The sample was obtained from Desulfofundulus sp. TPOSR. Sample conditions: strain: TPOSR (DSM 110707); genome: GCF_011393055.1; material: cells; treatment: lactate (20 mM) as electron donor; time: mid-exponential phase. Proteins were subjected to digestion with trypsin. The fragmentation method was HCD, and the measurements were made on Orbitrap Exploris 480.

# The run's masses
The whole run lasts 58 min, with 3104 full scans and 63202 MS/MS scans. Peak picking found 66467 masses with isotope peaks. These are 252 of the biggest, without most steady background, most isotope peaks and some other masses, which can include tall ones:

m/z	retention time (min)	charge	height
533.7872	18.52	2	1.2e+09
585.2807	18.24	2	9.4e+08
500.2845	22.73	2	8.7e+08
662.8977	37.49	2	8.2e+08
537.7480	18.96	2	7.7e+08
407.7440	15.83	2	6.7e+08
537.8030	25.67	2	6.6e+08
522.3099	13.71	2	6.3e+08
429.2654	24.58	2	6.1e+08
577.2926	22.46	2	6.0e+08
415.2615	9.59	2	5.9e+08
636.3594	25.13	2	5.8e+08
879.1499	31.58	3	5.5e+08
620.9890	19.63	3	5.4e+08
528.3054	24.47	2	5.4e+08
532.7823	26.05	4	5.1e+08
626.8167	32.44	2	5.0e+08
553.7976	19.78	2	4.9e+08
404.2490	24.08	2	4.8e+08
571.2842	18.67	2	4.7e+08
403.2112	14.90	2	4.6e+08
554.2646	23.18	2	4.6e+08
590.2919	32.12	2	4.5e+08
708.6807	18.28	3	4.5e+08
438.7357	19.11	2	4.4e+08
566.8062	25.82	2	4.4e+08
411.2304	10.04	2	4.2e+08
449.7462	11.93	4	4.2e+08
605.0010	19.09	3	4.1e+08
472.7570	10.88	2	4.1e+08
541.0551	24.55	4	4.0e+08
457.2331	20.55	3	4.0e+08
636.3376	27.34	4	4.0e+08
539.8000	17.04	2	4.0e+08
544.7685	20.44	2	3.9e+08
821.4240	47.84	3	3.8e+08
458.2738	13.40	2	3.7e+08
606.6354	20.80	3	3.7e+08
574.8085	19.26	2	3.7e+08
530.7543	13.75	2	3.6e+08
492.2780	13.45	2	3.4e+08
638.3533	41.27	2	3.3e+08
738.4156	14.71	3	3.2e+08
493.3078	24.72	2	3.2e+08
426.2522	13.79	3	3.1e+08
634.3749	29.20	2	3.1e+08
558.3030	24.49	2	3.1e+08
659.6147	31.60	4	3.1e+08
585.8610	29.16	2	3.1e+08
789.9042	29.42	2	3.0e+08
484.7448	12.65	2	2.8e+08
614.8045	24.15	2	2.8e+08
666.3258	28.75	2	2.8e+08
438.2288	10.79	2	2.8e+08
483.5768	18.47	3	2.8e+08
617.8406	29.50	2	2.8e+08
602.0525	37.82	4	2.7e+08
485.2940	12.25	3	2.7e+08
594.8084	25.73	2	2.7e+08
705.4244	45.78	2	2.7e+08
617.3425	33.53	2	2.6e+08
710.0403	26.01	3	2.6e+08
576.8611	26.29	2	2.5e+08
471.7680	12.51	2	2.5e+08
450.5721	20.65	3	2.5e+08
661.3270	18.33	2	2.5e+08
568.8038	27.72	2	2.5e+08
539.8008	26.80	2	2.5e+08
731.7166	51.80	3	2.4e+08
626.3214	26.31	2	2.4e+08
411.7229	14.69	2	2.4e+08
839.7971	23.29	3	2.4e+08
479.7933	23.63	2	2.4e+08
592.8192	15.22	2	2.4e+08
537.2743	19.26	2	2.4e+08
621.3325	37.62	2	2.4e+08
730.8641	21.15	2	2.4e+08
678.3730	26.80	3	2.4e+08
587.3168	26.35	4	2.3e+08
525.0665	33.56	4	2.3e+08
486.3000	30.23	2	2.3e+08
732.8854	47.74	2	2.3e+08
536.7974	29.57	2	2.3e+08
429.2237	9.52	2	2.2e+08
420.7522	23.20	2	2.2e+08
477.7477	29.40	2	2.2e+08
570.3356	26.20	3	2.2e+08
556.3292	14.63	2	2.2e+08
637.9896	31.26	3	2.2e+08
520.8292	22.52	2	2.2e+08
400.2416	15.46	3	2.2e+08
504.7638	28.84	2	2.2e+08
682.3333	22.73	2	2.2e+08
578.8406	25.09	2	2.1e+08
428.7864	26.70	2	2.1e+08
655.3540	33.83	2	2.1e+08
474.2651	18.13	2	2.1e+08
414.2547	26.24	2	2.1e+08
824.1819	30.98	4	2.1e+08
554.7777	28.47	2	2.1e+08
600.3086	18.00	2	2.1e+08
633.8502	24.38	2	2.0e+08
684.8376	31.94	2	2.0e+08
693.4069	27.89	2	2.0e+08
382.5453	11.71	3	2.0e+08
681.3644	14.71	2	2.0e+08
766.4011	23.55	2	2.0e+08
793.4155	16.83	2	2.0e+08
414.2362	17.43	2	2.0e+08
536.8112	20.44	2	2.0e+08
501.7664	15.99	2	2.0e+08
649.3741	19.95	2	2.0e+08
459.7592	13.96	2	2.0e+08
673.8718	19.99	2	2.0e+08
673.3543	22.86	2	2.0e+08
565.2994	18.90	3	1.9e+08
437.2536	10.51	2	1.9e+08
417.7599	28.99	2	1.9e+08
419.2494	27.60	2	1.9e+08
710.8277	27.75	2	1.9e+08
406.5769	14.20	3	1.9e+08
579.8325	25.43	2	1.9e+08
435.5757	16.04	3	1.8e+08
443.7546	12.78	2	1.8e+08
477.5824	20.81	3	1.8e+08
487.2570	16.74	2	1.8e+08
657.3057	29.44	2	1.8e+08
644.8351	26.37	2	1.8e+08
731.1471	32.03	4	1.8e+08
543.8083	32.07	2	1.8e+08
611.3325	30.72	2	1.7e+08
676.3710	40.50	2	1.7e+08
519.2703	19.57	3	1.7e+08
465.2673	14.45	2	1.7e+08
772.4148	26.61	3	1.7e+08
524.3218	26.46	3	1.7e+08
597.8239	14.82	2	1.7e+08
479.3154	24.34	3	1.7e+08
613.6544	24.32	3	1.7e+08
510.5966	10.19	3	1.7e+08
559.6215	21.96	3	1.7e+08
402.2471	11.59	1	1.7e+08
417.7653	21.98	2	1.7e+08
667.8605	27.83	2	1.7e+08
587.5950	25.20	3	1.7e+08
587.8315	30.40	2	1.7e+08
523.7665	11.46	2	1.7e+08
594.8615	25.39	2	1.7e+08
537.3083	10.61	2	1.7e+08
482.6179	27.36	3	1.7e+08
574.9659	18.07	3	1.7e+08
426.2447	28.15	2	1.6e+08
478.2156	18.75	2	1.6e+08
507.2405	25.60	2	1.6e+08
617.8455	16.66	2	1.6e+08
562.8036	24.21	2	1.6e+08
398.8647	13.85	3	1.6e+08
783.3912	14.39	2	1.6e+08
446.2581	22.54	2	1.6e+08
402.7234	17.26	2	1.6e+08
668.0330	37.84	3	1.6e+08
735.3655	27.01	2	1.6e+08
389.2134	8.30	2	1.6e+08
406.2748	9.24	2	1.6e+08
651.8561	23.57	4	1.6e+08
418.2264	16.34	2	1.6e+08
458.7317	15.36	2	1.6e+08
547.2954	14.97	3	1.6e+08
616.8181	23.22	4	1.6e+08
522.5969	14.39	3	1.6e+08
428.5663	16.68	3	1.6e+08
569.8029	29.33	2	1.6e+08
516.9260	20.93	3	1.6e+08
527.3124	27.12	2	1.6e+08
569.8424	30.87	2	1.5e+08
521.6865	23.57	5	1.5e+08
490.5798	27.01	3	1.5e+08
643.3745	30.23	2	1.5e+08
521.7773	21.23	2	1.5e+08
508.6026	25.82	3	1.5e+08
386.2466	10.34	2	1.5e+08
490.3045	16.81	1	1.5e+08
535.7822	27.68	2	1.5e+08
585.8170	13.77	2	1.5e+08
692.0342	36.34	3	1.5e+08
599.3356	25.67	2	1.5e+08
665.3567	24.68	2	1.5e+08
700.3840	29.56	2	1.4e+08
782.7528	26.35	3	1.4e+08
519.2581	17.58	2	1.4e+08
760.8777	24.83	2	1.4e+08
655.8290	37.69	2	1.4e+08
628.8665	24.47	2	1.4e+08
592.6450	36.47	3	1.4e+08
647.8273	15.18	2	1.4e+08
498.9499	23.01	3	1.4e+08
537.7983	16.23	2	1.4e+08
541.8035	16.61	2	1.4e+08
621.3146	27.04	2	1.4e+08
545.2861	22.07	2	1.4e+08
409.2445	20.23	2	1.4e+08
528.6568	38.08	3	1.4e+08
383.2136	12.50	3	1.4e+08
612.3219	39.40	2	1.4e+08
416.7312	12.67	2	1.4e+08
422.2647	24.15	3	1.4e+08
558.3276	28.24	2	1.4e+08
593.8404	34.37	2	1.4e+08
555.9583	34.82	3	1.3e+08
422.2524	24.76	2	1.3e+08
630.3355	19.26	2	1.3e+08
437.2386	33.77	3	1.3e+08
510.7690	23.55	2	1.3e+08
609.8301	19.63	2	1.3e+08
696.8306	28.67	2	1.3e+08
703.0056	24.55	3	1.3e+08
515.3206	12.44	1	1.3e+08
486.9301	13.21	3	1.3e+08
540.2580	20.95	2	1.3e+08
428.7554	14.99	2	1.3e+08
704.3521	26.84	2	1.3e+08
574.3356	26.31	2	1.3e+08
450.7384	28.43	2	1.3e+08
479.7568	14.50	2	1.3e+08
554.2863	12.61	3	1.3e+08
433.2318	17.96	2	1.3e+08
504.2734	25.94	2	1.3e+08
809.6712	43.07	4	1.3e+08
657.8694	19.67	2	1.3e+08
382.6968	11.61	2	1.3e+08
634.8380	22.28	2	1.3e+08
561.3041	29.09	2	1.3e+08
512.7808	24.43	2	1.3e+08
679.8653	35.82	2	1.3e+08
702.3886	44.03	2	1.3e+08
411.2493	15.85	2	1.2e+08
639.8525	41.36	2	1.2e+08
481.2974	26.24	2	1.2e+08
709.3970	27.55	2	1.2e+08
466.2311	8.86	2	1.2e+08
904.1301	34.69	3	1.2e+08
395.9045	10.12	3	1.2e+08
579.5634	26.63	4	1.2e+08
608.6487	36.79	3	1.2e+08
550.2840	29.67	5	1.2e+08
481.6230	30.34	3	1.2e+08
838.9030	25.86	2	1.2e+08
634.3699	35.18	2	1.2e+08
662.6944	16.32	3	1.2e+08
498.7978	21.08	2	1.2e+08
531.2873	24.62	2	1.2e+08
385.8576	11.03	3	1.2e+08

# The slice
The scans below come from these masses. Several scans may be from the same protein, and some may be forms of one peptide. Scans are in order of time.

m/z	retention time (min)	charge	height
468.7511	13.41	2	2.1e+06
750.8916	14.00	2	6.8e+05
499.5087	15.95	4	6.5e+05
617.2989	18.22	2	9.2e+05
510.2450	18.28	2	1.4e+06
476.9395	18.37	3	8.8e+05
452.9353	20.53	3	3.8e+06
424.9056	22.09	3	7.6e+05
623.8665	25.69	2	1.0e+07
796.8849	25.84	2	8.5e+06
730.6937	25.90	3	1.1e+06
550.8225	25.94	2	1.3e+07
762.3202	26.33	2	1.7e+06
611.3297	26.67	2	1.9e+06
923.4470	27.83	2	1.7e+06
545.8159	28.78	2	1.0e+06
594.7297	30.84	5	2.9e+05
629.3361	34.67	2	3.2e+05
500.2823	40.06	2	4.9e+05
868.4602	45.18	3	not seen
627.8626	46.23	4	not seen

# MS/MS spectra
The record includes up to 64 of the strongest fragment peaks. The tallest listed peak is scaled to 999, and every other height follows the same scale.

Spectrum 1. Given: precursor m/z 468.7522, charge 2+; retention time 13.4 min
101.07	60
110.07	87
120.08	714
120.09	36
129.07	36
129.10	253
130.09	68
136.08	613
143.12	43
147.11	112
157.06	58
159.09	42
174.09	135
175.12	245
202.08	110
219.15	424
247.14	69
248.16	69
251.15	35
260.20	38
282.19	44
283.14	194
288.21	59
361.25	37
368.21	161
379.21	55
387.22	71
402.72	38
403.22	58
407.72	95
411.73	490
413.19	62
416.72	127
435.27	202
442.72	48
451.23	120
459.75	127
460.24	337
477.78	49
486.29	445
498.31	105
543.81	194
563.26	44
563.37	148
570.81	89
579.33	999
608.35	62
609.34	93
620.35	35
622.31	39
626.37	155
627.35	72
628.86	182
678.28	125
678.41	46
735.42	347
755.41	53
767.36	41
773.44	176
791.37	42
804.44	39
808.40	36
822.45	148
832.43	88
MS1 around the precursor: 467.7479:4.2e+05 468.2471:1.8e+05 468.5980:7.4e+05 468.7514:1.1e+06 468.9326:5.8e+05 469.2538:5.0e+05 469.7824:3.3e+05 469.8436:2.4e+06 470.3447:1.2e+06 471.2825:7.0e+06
Call: NSGDKFLR
Estimated confidence: 0.99
Next best: none found
Labelled peaks: 120.08 -> Imm-F, 174.09 -> a2, 175.12 -> y1, 202.08 -> b2, 282.19 -> y4 2+, 288.21 -> y2, 368.21 -> y6 2+, 402.72 -> y7-H2O 2+, 403.22 -> y7-NH3 2+, 411.73 -> y7 2+, 435.27 -> y3, 459.75 -> precursor-H2O 2+, 460.24 -> precursor-NH3 2+, 563.37 -> y4, 735.42 -> y6, 804.44 -> y7-H2O, 822.45 -> y7

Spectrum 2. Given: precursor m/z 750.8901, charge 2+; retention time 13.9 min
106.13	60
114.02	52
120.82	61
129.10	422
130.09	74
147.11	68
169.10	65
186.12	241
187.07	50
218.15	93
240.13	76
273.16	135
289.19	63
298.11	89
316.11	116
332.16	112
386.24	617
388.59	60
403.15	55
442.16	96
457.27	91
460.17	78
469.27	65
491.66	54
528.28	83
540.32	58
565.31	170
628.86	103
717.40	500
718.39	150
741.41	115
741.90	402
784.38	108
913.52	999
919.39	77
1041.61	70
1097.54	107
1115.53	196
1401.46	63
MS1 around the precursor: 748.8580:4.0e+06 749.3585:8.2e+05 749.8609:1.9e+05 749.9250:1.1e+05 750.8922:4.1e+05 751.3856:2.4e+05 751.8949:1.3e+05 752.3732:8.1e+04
Call: EDASGKPVPYAPAAK
Estimated confidence: 0.99
Next best: none found
Labelled peaks: 129.10 -> y1-H2O, 130.09 -> y1-NH3, 147.11 -> y1, 169.10 -> int(AP), 186.12 -> int(GK), 187.07 -> int(DA), 218.15 -> y2, 240.13 -> int(APA), 273.16 -> int(SGK), 289.19 -> y3, 298.11 -> b3-H2O, 316.11 -> b3, 332.16 -> int(PYA), 386.24 -> y4, 403.15 -> b4, 442.16 -> b5-H2O, 457.27 -> y5, 460.17 -> b5, 528.28 -> int(PVPYA), 628.86 -> y13 2+, 717.40 -> y7, 741.90 -> precursor-H2O 2+, 784.38 -> b8, 913.52 -> y9, 1041.61 -> y10, 1097.54 -> b11-H2O, 1115.53 -> b11

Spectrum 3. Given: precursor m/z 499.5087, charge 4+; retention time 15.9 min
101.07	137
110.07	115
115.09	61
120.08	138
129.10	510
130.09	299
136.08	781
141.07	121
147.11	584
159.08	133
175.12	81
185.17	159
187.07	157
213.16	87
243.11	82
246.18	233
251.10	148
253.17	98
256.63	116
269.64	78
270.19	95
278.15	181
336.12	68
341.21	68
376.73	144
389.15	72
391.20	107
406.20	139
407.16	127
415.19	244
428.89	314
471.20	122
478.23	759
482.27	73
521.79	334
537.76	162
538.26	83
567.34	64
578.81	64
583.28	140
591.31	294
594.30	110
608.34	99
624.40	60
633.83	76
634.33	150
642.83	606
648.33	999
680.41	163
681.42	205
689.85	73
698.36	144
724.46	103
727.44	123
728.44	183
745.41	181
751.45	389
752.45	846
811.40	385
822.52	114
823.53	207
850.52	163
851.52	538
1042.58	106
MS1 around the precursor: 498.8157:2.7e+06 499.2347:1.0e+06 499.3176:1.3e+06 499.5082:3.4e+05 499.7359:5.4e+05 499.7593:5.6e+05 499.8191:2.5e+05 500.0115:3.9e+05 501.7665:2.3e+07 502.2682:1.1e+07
Call: GKNDPAQQNPSIHTNFVK
Estimated confidence: 0.99
Next best: none found
Labelled peaks: 101.07 -> Imm-Q, 110.07 -> Imm-H, 120.08 -> Imm-F, 129.10 -> y1-H2O, 130.09 -> y1-NH3, 147.11 -> y1, 246.18 -> y2, 256.63 -> b5 2+, 415.19 -> b4, 428.89 -> y11 3+, 521.79 -> y9 2+, 578.81 -> y10 2+, 583.28 -> b6, 591.31 -> y5-NH3, 608.34 -> y5, 633.83 -> y11-H2O 2+, 634.33 -> y11-NH3 2+, 698.36 -> y12-NH3 2+, 745.41 -> y6, 1042.58 -> y9

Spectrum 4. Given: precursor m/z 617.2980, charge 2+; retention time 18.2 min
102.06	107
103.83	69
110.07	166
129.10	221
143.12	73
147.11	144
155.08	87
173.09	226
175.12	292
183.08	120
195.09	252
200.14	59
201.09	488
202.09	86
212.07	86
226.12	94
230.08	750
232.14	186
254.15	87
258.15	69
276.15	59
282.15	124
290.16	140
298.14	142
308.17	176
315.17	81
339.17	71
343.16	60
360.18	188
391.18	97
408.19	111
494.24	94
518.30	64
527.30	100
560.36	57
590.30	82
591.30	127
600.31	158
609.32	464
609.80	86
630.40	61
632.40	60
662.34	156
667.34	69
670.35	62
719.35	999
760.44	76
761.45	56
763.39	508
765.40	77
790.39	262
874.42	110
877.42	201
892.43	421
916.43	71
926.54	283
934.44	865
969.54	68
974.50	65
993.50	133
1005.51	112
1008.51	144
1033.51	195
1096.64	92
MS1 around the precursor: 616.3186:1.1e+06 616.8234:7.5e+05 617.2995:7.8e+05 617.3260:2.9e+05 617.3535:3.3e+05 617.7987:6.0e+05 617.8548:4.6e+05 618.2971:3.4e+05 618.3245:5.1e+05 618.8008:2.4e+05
Call: EAVGSAPQFGDR
Estimated confidence: 0.99
Next best: none found
Labelled peaks: 102.06 -> a1, 173.09 -> a2, 175.12 -> y1, 183.08 -> b2-H2O, 201.09 -> b2, 282.15 -> b3-H2O, 315.17 -> int(AVGS), 339.17 -> b4-H2O, 360.18 -> y6 2+, 494.24 -> y4, 719.35 -> y6, 790.39 -> y7, 877.42 -> y8, 916.43 -> y9-H2O, 934.44 -> y9, 1033.51 -> y10

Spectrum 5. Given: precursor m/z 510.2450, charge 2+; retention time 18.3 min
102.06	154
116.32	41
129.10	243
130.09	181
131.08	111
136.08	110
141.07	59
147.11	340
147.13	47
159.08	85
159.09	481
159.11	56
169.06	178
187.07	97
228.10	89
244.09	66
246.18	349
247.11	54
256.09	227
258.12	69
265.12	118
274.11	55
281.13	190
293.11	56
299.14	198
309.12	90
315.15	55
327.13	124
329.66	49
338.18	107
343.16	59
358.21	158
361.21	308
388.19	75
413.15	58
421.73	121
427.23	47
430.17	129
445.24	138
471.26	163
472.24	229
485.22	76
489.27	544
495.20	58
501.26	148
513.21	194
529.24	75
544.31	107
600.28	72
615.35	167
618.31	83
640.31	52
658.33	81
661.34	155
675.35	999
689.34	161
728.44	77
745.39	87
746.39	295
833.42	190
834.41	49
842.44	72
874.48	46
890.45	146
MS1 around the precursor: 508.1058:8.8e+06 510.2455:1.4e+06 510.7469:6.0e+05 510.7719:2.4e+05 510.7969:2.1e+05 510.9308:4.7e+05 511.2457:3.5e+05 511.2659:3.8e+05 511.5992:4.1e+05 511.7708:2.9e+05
Call: EGSAWQDVK
Estimated confidence: 0.99
Next best: none found
Labelled peaks: 102.06 -> a1, 129.10 -> y1-H2O, 130.09 -> y1-NH3, 147.11 -> y1, 159.08 -> a2, 159.09 -> Imm-W, 169.06 -> b2-H2O, 187.07 -> b2, 244.09 -> int(QD), 246.18 -> y2, 256.09 -> b3-H2O, 258.12 -> int(AW), 274.11 -> b3, 315.15 -> int(WQ), 327.13 -> b4-H2O, 329.66 -> y5-NH3 2+, 338.18 -> y5 2+, 343.16 -> int(QDV), 361.21 -> y3, 430.17 -> int(WQD), 471.26 -> y4-H2O, 472.24 -> y4-NH3, 489.27 -> y4, 513.21 -> b5-H2O, 529.24 -> int(WQDV), 658.33 -> y5-NH3, 675.35 -> y5, 746.39 -> y6, 833.42 -> y7, 890.45 -> y8

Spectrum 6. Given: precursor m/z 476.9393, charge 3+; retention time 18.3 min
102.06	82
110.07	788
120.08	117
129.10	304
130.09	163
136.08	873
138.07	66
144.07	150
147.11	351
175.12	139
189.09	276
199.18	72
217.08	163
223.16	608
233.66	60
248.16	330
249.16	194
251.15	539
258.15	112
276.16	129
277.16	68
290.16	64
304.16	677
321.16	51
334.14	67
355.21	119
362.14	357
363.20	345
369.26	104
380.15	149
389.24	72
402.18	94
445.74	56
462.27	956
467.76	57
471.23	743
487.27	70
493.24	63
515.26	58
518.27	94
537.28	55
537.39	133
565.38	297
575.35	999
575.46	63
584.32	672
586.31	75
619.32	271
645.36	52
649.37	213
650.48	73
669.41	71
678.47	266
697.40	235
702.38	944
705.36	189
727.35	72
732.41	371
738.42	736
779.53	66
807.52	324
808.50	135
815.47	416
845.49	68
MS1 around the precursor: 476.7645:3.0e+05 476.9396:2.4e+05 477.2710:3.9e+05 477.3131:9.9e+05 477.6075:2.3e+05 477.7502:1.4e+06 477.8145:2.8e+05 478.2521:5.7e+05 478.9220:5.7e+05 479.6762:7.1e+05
Call: RAGADIIITYHAK
Estimated confidence: 0.99
Next best: none found
Labelled peaks: 110.07 -> Imm-H, 129.10 -> y1-H2O, 130.09 -> y1-NH3, 136.08 -> Imm-Y, 147.11 -> y1, 355.21 -> y3, 402.18 -> int(TYH), 471.23 -> b5, 518.27 -> y4, 584.32 -> b6, 619.32 -> y5, 669.41 -> a7, 697.40 -> b7, 732.41 -> y6, 845.49 -> y7

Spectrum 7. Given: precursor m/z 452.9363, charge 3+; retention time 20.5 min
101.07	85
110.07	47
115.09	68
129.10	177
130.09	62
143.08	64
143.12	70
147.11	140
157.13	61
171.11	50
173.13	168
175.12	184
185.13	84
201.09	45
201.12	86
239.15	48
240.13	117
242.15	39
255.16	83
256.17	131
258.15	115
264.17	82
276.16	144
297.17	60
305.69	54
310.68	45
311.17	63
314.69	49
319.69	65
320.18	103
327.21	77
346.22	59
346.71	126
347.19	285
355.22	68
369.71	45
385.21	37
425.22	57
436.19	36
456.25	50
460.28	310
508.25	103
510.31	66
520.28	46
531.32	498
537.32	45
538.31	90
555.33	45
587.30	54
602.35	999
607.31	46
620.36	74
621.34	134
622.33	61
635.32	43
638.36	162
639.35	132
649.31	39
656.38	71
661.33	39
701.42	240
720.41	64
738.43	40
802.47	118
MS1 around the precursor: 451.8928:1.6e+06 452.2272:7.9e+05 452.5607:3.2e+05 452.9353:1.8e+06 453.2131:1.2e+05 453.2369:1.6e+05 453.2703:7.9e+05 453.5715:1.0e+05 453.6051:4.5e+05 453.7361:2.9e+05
Call: QKQGLTVAALAEK
Estimated confidence: 0.99
Next best: none found
Labelled peaks: 101.07 -> a1, 115.09 -> int(AA-CO), 129.10 -> y1-H2O, 130.09 -> y1-NH3, 143.08 -> int(AA), 143.12 -> int(GL-CO), 147.11 -> y1, 157.13 -> int(AL-CO), 171.11 -> int(GL), 173.13 -> int(TV-CO), 185.13 -> int(AL), 201.09 -> int(AE), 201.12 -> int(TV), 239.15 -> b2-H2O, 240.13 -> b2-NH3, 242.15 -> int(VAA), 256.17 -> int(AAL), 258.15 -> y2-H2O, 276.16 -> y2, 319.69 -> b6-H2O 2+, 320.18 -> b6-NH3 2+, 347.19 -> y3, 369.71 -> b7-NH3 2+, 385.21 -> int(ALAE), 425.22 -> b4-NH3, 460.28 -> y4, 531.32 -> y5, 537.32 -> b5-H2O, 538.31 -> b5-NH3, 555.33 -> b5, 602.35 -> y6, 638.36 -> b6-H2O, 639.35 -> b6-NH3, 656.38 -> b6, 701.42 -> y7, 802.47 -> y8

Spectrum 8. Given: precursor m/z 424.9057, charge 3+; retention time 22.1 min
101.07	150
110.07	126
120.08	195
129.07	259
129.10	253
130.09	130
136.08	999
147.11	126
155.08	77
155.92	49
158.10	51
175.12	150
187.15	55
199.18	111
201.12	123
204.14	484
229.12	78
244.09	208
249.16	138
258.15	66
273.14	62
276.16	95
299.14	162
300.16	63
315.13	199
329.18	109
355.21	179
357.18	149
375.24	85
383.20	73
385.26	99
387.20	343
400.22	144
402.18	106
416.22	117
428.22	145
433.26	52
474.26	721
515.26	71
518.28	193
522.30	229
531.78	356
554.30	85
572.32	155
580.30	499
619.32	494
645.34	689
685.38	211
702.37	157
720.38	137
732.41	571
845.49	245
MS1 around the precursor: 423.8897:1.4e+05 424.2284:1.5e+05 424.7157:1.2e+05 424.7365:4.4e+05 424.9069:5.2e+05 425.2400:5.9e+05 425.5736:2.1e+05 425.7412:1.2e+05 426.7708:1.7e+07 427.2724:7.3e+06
Relative to scan 6, the neutral mass is about 156.10 Da lighter. Recurring here: that scan's y1, y3, y4, y5, y6 and y7. Shifted by that mass: that scan's b5 to 315.13 (b4 here), b6 to 428.22 (b5 here).
Call: AGADIIITYHAK
Estimated confidence: 0.99
Next best: none found
Labelled peaks: 101.07 -> a2, 110.07 -> Imm-H, 129.07 -> b2, 129.10 -> y1-H2O, 130.09 -> y1-NH3, 136.08 -> Imm-Y, 147.11 -> y1, 201.12 -> y2-NH3, 244.09 -> int(GAD), 300.16 -> int(ADI), 315.13 -> b4, 355.21 -> y3, 357.18 -> int(GADI), 400.22 -> a5, 402.18 -> int(TYH), 428.22 -> b5, 515.26 -> int(ITYH), 518.28 -> y4, 619.32 -> y5, 732.41 -> y6, 845.49 -> y7

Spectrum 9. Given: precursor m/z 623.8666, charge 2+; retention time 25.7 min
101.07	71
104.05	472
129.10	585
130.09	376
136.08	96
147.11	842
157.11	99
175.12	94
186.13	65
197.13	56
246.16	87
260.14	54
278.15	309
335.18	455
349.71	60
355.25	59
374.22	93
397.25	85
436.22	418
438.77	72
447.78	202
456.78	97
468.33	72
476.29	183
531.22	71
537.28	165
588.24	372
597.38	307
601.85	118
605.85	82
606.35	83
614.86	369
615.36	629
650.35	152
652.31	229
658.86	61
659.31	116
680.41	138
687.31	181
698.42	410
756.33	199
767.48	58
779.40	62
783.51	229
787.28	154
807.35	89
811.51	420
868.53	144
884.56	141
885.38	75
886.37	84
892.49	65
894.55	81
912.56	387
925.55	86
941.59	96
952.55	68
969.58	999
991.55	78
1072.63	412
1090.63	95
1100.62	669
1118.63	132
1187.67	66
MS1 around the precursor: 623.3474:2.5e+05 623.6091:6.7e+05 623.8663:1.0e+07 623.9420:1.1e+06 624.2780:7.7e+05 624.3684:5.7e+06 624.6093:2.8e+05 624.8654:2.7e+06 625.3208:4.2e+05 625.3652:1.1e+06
Call: RVVLETLTGMK
Estimated confidence: 0.99
Next best: none found
Labelled peaks: 104.05 -> Imm-M, 129.10 -> y1-H2O, 130.09 -> y1-NH3, 147.11 -> y1, 260.14 -> y2-H2O, 278.15 -> y2, 335.18 -> y3, 349.71 -> b6 2+, 355.25 -> b3, 397.25 -> b7-H2O 2+, 436.22 -> y4, 447.78 -> b8-H2O 2+, 456.78 -> b8 2+, 468.33 -> b4, 476.29 -> b9-H2O 2+, 597.38 -> b5, 614.86 -> precursor-H2O 2+, 615.36 -> precursor-NH3 2+, 650.35 -> y6, 680.41 -> b6-H2O, 698.42 -> b6, 779.40 -> y7, 783.51 -> a7, 811.51 -> b7, 884.56 -> a8, 892.49 -> y8, 894.55 -> b8-H2O, 912.56 -> b8, 941.59 -> a9, 952.55 -> b9-NH3, 969.58 -> b9, 991.55 -> y9, 1072.63 -> a10, 1090.63 -> y10, 1100.62 -> b10

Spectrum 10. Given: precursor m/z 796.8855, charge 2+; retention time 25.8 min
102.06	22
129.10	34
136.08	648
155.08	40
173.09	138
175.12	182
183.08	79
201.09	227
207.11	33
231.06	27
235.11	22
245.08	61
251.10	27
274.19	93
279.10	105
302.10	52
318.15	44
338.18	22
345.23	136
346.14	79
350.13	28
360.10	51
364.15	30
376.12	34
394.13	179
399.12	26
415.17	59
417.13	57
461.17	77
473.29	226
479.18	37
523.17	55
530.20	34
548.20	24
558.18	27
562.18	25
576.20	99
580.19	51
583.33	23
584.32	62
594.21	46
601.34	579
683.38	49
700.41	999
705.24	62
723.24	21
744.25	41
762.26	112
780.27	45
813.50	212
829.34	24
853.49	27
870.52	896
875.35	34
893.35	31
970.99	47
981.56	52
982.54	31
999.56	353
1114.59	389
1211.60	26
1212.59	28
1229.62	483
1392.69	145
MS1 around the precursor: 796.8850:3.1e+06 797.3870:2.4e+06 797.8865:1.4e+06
Call: EAYDDEGIVQQAVR
Estimated confidence: 0.99
Next best: none found
Labelled peaks: 102.06 -> a1, 136.08 -> Imm-Y, 173.09 -> a2, 175.12 -> y1, 183.08 -> b2-H2O, 201.09 -> b2, 207.11 -> int(AY-CO), 231.06 -> int(DD), 235.11 -> int(AY), 245.08 -> int(DE), 251.10 -> int(YD-CO), 274.19 -> y2, 279.10 -> int(YD), 302.10 -> int(DEG), 345.23 -> y3, 346.14 -> b3-H2O, 350.13 -> int(AYD), 360.10 -> int(DDE), 364.15 -> b3, 394.13 -> int(YDD), 417.13 -> int(DDEG), 461.17 -> b4-H2O, 473.29 -> y4, 479.18 -> b4, 523.17 -> int(YDDE), 576.20 -> b5-H2O, 584.32 -> y5-NH3, 594.21 -> b5, 601.34 -> y5, 683.38 -> y6-NH3, 700.41 -> y6, 705.24 -> b6-H2O, 762.26 -> b7-H2O, 780.27 -> b7, 813.50 -> y7, 853.49 -> y8-NH3, 870.52 -> y8, 875.35 -> b8-H2O, 893.35 -> b8, 981.56 -> y9-H2O, 982.54 -> y9-NH3, 999.56 -> y9, 1114.59 -> y10, 1211.60 -> y11-H2O, 1212.59 -> y11-NH3, 1229.62 -> y11, 1392.69 -> y12

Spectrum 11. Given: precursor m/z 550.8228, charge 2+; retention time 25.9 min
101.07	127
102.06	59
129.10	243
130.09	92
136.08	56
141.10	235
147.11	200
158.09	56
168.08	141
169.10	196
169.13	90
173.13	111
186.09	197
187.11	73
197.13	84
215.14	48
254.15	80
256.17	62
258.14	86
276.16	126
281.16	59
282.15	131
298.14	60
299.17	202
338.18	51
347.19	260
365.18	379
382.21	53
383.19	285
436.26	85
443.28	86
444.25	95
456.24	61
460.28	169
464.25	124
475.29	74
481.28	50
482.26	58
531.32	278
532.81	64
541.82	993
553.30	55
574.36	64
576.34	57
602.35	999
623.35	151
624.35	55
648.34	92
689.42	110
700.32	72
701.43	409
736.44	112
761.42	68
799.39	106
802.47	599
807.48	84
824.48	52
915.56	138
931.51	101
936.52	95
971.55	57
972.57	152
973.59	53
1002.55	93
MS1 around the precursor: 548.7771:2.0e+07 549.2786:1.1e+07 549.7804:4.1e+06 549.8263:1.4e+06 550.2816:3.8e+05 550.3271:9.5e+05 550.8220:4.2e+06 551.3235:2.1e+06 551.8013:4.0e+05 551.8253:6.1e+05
Relative to scan 7, this peptide measures about 256.16 Da lighter. Recurring here: that scan's y1, y2, y3, y4, y5, y6, y7 and y8. Moved by the same mass: scan 7's b5 to 299.17 (b3 here).
Call: QGLTVAALAEK
Estimated confidence: 0.99
Next best: none found
Labelled peaks: 101.07 -> a1, 102.06 -> Imm-E, 129.10 -> y1-H2O, 130.09 -> y1-NH3, 147.11 -> y1, 158.09 -> a2, 168.08 -> b2-H2O, 186.09 -> b2, 197.13 -> int(LT-H2O), 215.14 -> int(LT), 256.17 -> int(AAL), 258.14 -> y2-H2O, 276.16 -> y2, 281.16 -> b3-H2O, 282.15 -> b3-NH3, 299.17 -> b3, 347.19 -> y3, 382.21 -> b4-H2O, 383.19 -> b4-NH3, 460.28 -> y4, 481.28 -> b5-H2O, 482.26 -> b5-NH3, 531.32 -> y5, 541.82 -> precursor-H2O 2+, 553.30 -> b6-NH3, 602.35 -> y6, 623.35 -> b7-H2O, 701.43 -> y7, 736.44 -> b8-H2O, 802.47 -> y8, 807.48 -> b9-H2O, 915.56 -> y9, 936.52 -> b10-H2O, 972.57 -> y10

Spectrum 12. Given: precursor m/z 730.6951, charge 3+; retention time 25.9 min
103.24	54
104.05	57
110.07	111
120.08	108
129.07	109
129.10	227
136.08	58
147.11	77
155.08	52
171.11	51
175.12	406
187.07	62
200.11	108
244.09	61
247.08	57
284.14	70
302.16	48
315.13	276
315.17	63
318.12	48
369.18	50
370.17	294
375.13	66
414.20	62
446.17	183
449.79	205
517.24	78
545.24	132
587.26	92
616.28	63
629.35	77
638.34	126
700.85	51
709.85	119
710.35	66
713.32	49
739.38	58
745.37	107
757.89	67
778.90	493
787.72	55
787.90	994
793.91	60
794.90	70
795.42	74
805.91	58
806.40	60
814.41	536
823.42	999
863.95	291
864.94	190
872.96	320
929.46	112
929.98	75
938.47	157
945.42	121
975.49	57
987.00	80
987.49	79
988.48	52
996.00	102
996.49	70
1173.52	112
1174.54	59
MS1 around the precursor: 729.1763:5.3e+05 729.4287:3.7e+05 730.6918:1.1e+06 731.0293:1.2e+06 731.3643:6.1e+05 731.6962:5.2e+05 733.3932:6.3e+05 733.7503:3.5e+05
Call: AGADMVAPSDMMDGRVAAIRR
Estimated confidence: 0.99
Next best: none found
Labelled peaks: 104.05 -> Imm-M, 129.07 -> b2, 171.11 -> int(VA), 175.12 -> y1, 187.07 -> int(AD), 200.11 -> b3, 244.09 -> int(GAD), 247.08 -> int(DM), 302.16 -> int(MVA), 315.13 -> b4, 375.13 -> int(GADM), 446.17 -> b5, 449.79 -> y8 2+, 545.24 -> b6, 616.28 -> b7, 629.35 -> y11-H2O 2+, 638.34 -> y11 2+, 739.38 -> y13 2+, 778.90 -> y14-H2O 2+, 787.90 -> y14 2+, 814.41 -> y15-H2O 2+, 823.42 -> y15 2+, 863.95 -> y16-H2O 2+, 872.96 -> y16 2+, 929.46 -> y17-H2O 2+, 938.47 -> y17 2+, 987.00 -> y18-H2O 2+, 987.49 -> y18-NH3 2+, 996.00 -> y18 2+

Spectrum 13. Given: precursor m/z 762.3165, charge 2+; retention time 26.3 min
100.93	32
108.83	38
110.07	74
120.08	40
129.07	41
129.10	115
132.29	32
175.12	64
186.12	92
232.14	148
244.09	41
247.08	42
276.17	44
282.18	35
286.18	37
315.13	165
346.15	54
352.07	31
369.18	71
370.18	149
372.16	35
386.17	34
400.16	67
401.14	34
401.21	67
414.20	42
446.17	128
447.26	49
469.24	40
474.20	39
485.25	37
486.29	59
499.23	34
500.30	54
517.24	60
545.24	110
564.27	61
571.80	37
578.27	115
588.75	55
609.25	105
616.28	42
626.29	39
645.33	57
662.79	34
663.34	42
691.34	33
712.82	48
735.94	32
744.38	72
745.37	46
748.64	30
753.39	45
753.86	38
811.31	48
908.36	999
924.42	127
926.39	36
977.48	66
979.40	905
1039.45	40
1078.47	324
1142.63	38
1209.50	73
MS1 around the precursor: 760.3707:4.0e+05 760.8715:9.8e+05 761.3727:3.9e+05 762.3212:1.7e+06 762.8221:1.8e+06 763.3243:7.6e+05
Compared with scan 12, this peptide measures about 666.45 Da lighter. Recurring here: scan 12's b2, b4, b5, b6, b7 and y1.
Call: AGADMVAPSDMMDGR
Estimated confidence: 0.90
Next best: none found
Labelled peaks: 129.07 -> b2, 175.12 -> y1, 232.14 -> y2, 244.09 -> int(GAD), 247.08 -> int(DM), 315.13 -> b4, 346.15 -> int(DMV), 446.17 -> b5, 545.24 -> b6, 609.25 -> y5, 616.28 -> b7, 811.31 -> y7, 908.36 -> y8, 979.40 -> y9, 1078.47 -> y10, 1209.50 -> y11

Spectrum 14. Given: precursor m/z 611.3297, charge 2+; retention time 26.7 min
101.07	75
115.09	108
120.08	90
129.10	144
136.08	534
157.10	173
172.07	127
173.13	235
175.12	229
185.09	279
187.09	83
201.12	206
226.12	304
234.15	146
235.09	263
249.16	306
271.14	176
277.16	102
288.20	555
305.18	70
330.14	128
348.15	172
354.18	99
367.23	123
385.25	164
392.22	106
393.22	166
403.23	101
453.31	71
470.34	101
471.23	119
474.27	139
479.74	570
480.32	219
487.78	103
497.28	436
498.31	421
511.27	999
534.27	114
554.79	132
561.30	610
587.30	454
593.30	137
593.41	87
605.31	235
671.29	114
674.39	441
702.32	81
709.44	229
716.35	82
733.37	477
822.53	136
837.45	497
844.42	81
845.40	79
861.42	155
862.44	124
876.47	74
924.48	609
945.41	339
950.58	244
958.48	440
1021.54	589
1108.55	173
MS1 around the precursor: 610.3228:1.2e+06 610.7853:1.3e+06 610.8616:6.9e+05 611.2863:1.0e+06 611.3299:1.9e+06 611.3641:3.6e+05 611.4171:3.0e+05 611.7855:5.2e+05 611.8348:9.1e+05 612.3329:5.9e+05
Call: ISPSYLSAVER
Estimated confidence: 0.99
Next best: none found
Labelled peaks: 136.08 -> Imm-Y, 173.13 -> a2, 175.12 -> y1, 201.12 -> b2, 348.15 -> int(PSY), 403.23 -> y3, 474.27 -> y4, 511.27 -> y9 2+, 554.79 -> y10 2+, 561.30 -> y5, 674.39 -> y6, 837.45 -> y7, 924.48 -> y8, 1021.54 -> y9

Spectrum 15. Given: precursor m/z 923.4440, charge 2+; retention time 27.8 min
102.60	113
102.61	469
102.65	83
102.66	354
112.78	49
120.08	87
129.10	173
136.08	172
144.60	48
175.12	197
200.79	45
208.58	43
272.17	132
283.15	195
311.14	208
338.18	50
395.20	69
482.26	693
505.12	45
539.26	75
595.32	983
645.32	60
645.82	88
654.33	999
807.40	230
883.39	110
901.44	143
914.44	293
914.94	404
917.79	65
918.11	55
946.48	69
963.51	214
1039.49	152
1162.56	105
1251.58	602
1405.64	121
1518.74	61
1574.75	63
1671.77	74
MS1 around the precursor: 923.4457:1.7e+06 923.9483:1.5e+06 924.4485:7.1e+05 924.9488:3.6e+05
Call: YFLDQTDRPDSLGYR
Estimated confidence: 0.99
Next best: none found
Labelled peaks: 120.08 -> Imm-F, 136.08 -> Imm-Y, 175.12 -> y1, 283.15 -> a2, 311.14 -> b2, 338.18 -> y2, 395.20 -> y3, 482.26 -> y8 2+, 539.26 -> b4, 595.32 -> y5, 645.32 -> y11-H2O 2+, 645.82 -> y11-NH3 2+, 654.33 -> y11 2+, 807.40 -> y7, 883.39 -> b7, 914.44 -> precursor-H2O 2+, 914.94 -> precursor-NH3 2+, 946.48 -> y8-NH3, 963.51 -> y8, 1039.49 -> b8, 1162.56 -> y10-NH3, 1251.58 -> b10, 1405.64 -> y12-NH3, 1518.74 -> y13-NH3, 1671.77 -> b14

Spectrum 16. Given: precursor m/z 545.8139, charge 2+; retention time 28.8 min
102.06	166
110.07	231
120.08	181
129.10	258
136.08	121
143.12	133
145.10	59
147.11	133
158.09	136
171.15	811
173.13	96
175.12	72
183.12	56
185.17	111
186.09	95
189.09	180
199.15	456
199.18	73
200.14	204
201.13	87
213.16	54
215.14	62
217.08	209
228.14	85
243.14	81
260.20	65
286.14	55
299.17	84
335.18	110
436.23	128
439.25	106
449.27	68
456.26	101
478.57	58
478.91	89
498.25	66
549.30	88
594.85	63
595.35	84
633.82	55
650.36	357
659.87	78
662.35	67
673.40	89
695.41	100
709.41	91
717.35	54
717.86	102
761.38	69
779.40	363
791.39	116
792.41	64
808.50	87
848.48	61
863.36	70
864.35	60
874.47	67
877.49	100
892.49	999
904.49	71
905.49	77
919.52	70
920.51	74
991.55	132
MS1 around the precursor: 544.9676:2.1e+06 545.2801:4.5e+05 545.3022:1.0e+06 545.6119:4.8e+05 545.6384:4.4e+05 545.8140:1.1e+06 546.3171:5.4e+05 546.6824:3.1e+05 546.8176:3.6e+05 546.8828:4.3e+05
Relative to scan 9, this peptide measures about 156.11 Da lighter. The peaks in common include scan 9's y1, y3, y4, y6, y7, y8 and y9. Moved by the same mass: scan 9's b3 to 199.15 (b2 here).
Call: VVLETLTGMK
Estimated confidence: 0.99
Next best: none found
Labelled peaks: 102.06 -> Imm-E, 129.10 -> y1-H2O, 147.11 -> y1, 171.15 -> a2, 185.17 -> int(VL-CO), 199.15 -> b2, 213.16 -> int(VL), 215.14 -> int(TL), 243.14 -> int(LE), 335.18 -> y3, 436.23 -> y4, 650.36 -> y6, 779.40 -> y7, 874.47 -> y8-H2O, 892.49 -> y8, 991.55 -> y9

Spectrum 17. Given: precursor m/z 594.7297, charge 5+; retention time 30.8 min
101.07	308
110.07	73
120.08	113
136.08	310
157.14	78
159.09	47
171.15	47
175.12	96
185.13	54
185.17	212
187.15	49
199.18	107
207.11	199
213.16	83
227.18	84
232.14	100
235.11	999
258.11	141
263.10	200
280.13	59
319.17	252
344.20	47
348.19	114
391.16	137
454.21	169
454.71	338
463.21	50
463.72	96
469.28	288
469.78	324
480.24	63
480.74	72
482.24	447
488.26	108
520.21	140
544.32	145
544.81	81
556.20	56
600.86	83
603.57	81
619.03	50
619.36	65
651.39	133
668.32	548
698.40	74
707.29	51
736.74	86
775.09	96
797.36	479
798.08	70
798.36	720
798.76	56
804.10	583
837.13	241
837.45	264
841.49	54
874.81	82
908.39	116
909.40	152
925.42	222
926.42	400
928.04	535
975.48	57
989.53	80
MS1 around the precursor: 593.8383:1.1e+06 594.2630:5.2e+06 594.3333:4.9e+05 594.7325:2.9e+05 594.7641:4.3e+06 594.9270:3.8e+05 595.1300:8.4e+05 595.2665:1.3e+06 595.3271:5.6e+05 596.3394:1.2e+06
Call: YAILVSDDTHPETLLTLGHLNHVVRR
Estimated confidence: 0.90
Next best: none found
Labelled peaks: 110.07 -> Imm-H, 136.08 -> Imm-Y, 175.12 -> y1, 207.11 -> a2, 235.11 -> b2, 348.19 -> b3, 544.32 -> y9 2+, 600.86 -> y10 2+, 619.03 -> y16 3+, 619.36 -> y16 3+ isotope, 651.39 -> y11 2+, 698.40 -> y18 3+, 736.74 -> y19 3+, 775.09 -> y20 3+, 804.10 -> y21 3+, 837.13 -> y22 3+, 874.81 -> y23 3+, 928.04 -> y16 2+

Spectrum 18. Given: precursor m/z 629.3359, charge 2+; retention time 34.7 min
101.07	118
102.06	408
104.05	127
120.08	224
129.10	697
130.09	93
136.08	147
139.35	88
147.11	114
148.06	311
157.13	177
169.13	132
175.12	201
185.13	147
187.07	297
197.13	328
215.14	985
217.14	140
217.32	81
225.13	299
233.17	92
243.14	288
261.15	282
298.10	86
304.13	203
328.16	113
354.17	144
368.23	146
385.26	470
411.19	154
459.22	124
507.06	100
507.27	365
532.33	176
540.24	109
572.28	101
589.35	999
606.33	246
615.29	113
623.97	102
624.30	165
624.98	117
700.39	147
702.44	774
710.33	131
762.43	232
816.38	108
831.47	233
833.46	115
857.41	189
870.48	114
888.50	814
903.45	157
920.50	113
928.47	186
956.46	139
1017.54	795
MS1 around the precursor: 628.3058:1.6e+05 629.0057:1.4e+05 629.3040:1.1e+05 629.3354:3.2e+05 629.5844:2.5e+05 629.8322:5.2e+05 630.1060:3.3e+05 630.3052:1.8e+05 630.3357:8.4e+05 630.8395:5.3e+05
Call: unknown

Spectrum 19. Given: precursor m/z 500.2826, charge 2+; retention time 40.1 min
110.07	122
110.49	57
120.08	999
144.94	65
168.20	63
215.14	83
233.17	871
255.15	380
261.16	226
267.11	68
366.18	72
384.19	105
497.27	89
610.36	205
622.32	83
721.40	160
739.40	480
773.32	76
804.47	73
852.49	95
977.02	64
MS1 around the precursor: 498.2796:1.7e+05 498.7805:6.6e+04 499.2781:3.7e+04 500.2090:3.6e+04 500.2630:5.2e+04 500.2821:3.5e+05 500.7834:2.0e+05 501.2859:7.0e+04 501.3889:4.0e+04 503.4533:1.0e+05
Call: FLELLEHV
Estimated confidence: 0.99
Next best: none found
Labelled peaks: 110.07 -> Imm-H, 120.08 -> Imm-F, 233.17 -> a2, 255.15 -> y2, 261.16 -> b2, 366.18 -> y3-H2O, 384.19 -> y3, 497.27 -> y4, 610.36 -> y5, 721.40 -> y6-H2O, 739.40 -> y6, 852.49 -> y7

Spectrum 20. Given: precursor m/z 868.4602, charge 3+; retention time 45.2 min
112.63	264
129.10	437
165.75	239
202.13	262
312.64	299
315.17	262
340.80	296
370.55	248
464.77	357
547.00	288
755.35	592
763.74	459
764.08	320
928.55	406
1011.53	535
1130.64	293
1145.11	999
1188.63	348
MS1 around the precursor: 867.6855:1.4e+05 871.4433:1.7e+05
Call: AGVSPGLLSQIENGQTTPLLDTLEK + a sodium ion in place of a proton (+21.982 Da) (site open)
Estimated confidence: 0.40
Next best: something else (0.60)
Labelled peaks: 129.10 -> y1-H2O, 315.17 -> b4, 464.77 -> y8 2+, 928.55 -> y8, 1011.53 -> y18 2+, 1130.64 -> y10, 1145.11 -> y21 2+, 1188.63 -> y22 2+

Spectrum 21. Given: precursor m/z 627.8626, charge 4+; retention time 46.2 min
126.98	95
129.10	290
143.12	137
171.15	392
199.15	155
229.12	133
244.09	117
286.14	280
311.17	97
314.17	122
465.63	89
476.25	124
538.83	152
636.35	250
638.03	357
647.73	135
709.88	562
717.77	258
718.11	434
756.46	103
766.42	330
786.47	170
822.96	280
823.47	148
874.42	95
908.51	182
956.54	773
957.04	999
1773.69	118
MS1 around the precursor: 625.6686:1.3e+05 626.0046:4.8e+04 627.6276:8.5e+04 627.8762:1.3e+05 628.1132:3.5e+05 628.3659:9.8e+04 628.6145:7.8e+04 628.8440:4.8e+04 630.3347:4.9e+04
Call: VVDLGIPGILLFGIPREKDETAR
Estimated confidence: 0.90
Next best: none found
Labelled peaks: 171.15 -> a2, 199.15 -> b2, 229.12 -> int(DL), 286.14 -> int(DLG), 314.17 -> b3, 476.25 -> y4, 636.35 -> y11 2+, 638.03 -> y17 3+, 709.88 -> y12 2+, 766.42 -> y13 2+, 822.96 -> y14 2+, 956.54 -> y17 2+, 957.04 -> y17 2+ isotope

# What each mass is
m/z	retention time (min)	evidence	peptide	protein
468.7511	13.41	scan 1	NSGDKFLR	Rhodanese-related sulfurtransferase (A0A1M6AJZ1)
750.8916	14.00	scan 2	EDASGKPVPYAPAAK	Rhodanese-related sulfurtransferase (A0A1M6AJZ1)
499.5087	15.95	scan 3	GKNDPAQQNPSIHTNFVK	Rhodanese-related sulfurtransferase (A0A1M6AJZ1)
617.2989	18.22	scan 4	EAVGSAPQFGDR	Delta-aminolevulinic acid dehydratase (A0A1M6L797)
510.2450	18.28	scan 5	EGSAWQDVK	ade
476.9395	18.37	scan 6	RAGADIIITYHAK	Delta-aminolevulinic acid dehydratase (A0A1M6L797)
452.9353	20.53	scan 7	QKQGLTVAALAEK	Predicted transcription factor, homolog of eukaryotic MBF1 (A0A1M6HVD3)
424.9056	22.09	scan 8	AGADIIITYHAK	Delta-aminolevulinic acid dehydratase (A0A1M6L797)
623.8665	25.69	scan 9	RVVLETLTGMK	Delta-aminolevulinic acid dehydratase (A0A1M6L797)
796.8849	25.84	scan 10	EAYDDEGIVQQAVR	Delta-aminolevulinic acid dehydratase (A0A1M6L797)
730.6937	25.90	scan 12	AGADMVAPSDMMDGRVAAIRR	Delta-aminolevulinic acid dehydratase (A0A1M6L797)
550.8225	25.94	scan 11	QGLTVAALAEK	Predicted transcription factor, homolog of eukaryotic MBF1 (A0A1M6HVD3)
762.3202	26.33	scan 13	AGADMVAPSDMMDGR	Delta-aminolevulinic acid dehydratase (A0A1M6L797)
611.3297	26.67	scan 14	ISPSYLSAVER	Predicted transcription factor, homolog of eukaryotic MBF1 (A0A1M6HVD3)
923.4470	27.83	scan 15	YFLDQTDRPDSLGYR	Predicted transcription factor, homolog of eukaryotic MBF1 (A0A1M6HVD3)
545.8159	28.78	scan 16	VVLETLTGMK	Delta-aminolevulinic acid dehydratase (A0A1M6L797)
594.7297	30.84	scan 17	YAILVSDDTHPETLLTLGHLNHVVRR	ade
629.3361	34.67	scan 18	unknown	-
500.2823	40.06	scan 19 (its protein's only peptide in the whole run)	FLELLEHV	recO (rests on one peptide)
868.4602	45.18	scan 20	AGVSPGLLSQIENGQTTPLLDTLEK + a sodium ion in place of a proton (+21.982 Da) (site open) (only a guess)	Predicted transcription factor, homolog of eukaryotic MBF1 (A0A1M6HVD3), if the peptide is right
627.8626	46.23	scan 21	VVDLGIPGILLFGIPREKDETAR	Delta-aminolevulinic acid dehydratase (A0A1M6L797)

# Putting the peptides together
- Scans 1, 2 and 3: 3 peptides of Rhodanese-related sulfurtransferase (SAMN02745219_00175, A0A1M6AJZ1, Desulfofundulus thermosubterraneus). These scans cover residues 79-104 and 240-254 of its 254 residues.
- Scans 4, 6, 8, 9, 10, 12, 13, 16 and 21: 9 peptides of Delta-aminolevulinic acid dehydratase (SAMN02745219_03070, A0A1M6L797, Desulfofundulus thermosubterraneus). These scans cover residues 68-104, 157-177, 206-217 and 293-316 of its 325 residues.
- Scans 5 and 17: 2 peptides of Adenine deaminase (ade, A0A1M6IH43, Desulfofundulus thermosubterraneus). These scans cover residues 259-267 and 282-307 of its 601 residues.
- Scans 7, 11, 14 and 15: 4 peptides of Predicted transcription factor, homolog of eukaryotic MBF1 (SAMN02745219_02118, A0A1M6HVD3, Desulfofundulus thermosubterraneus). These scans cover residues 27-37, 127-141 and 147-159 of its 255 residues. Scan 20 may belong here too.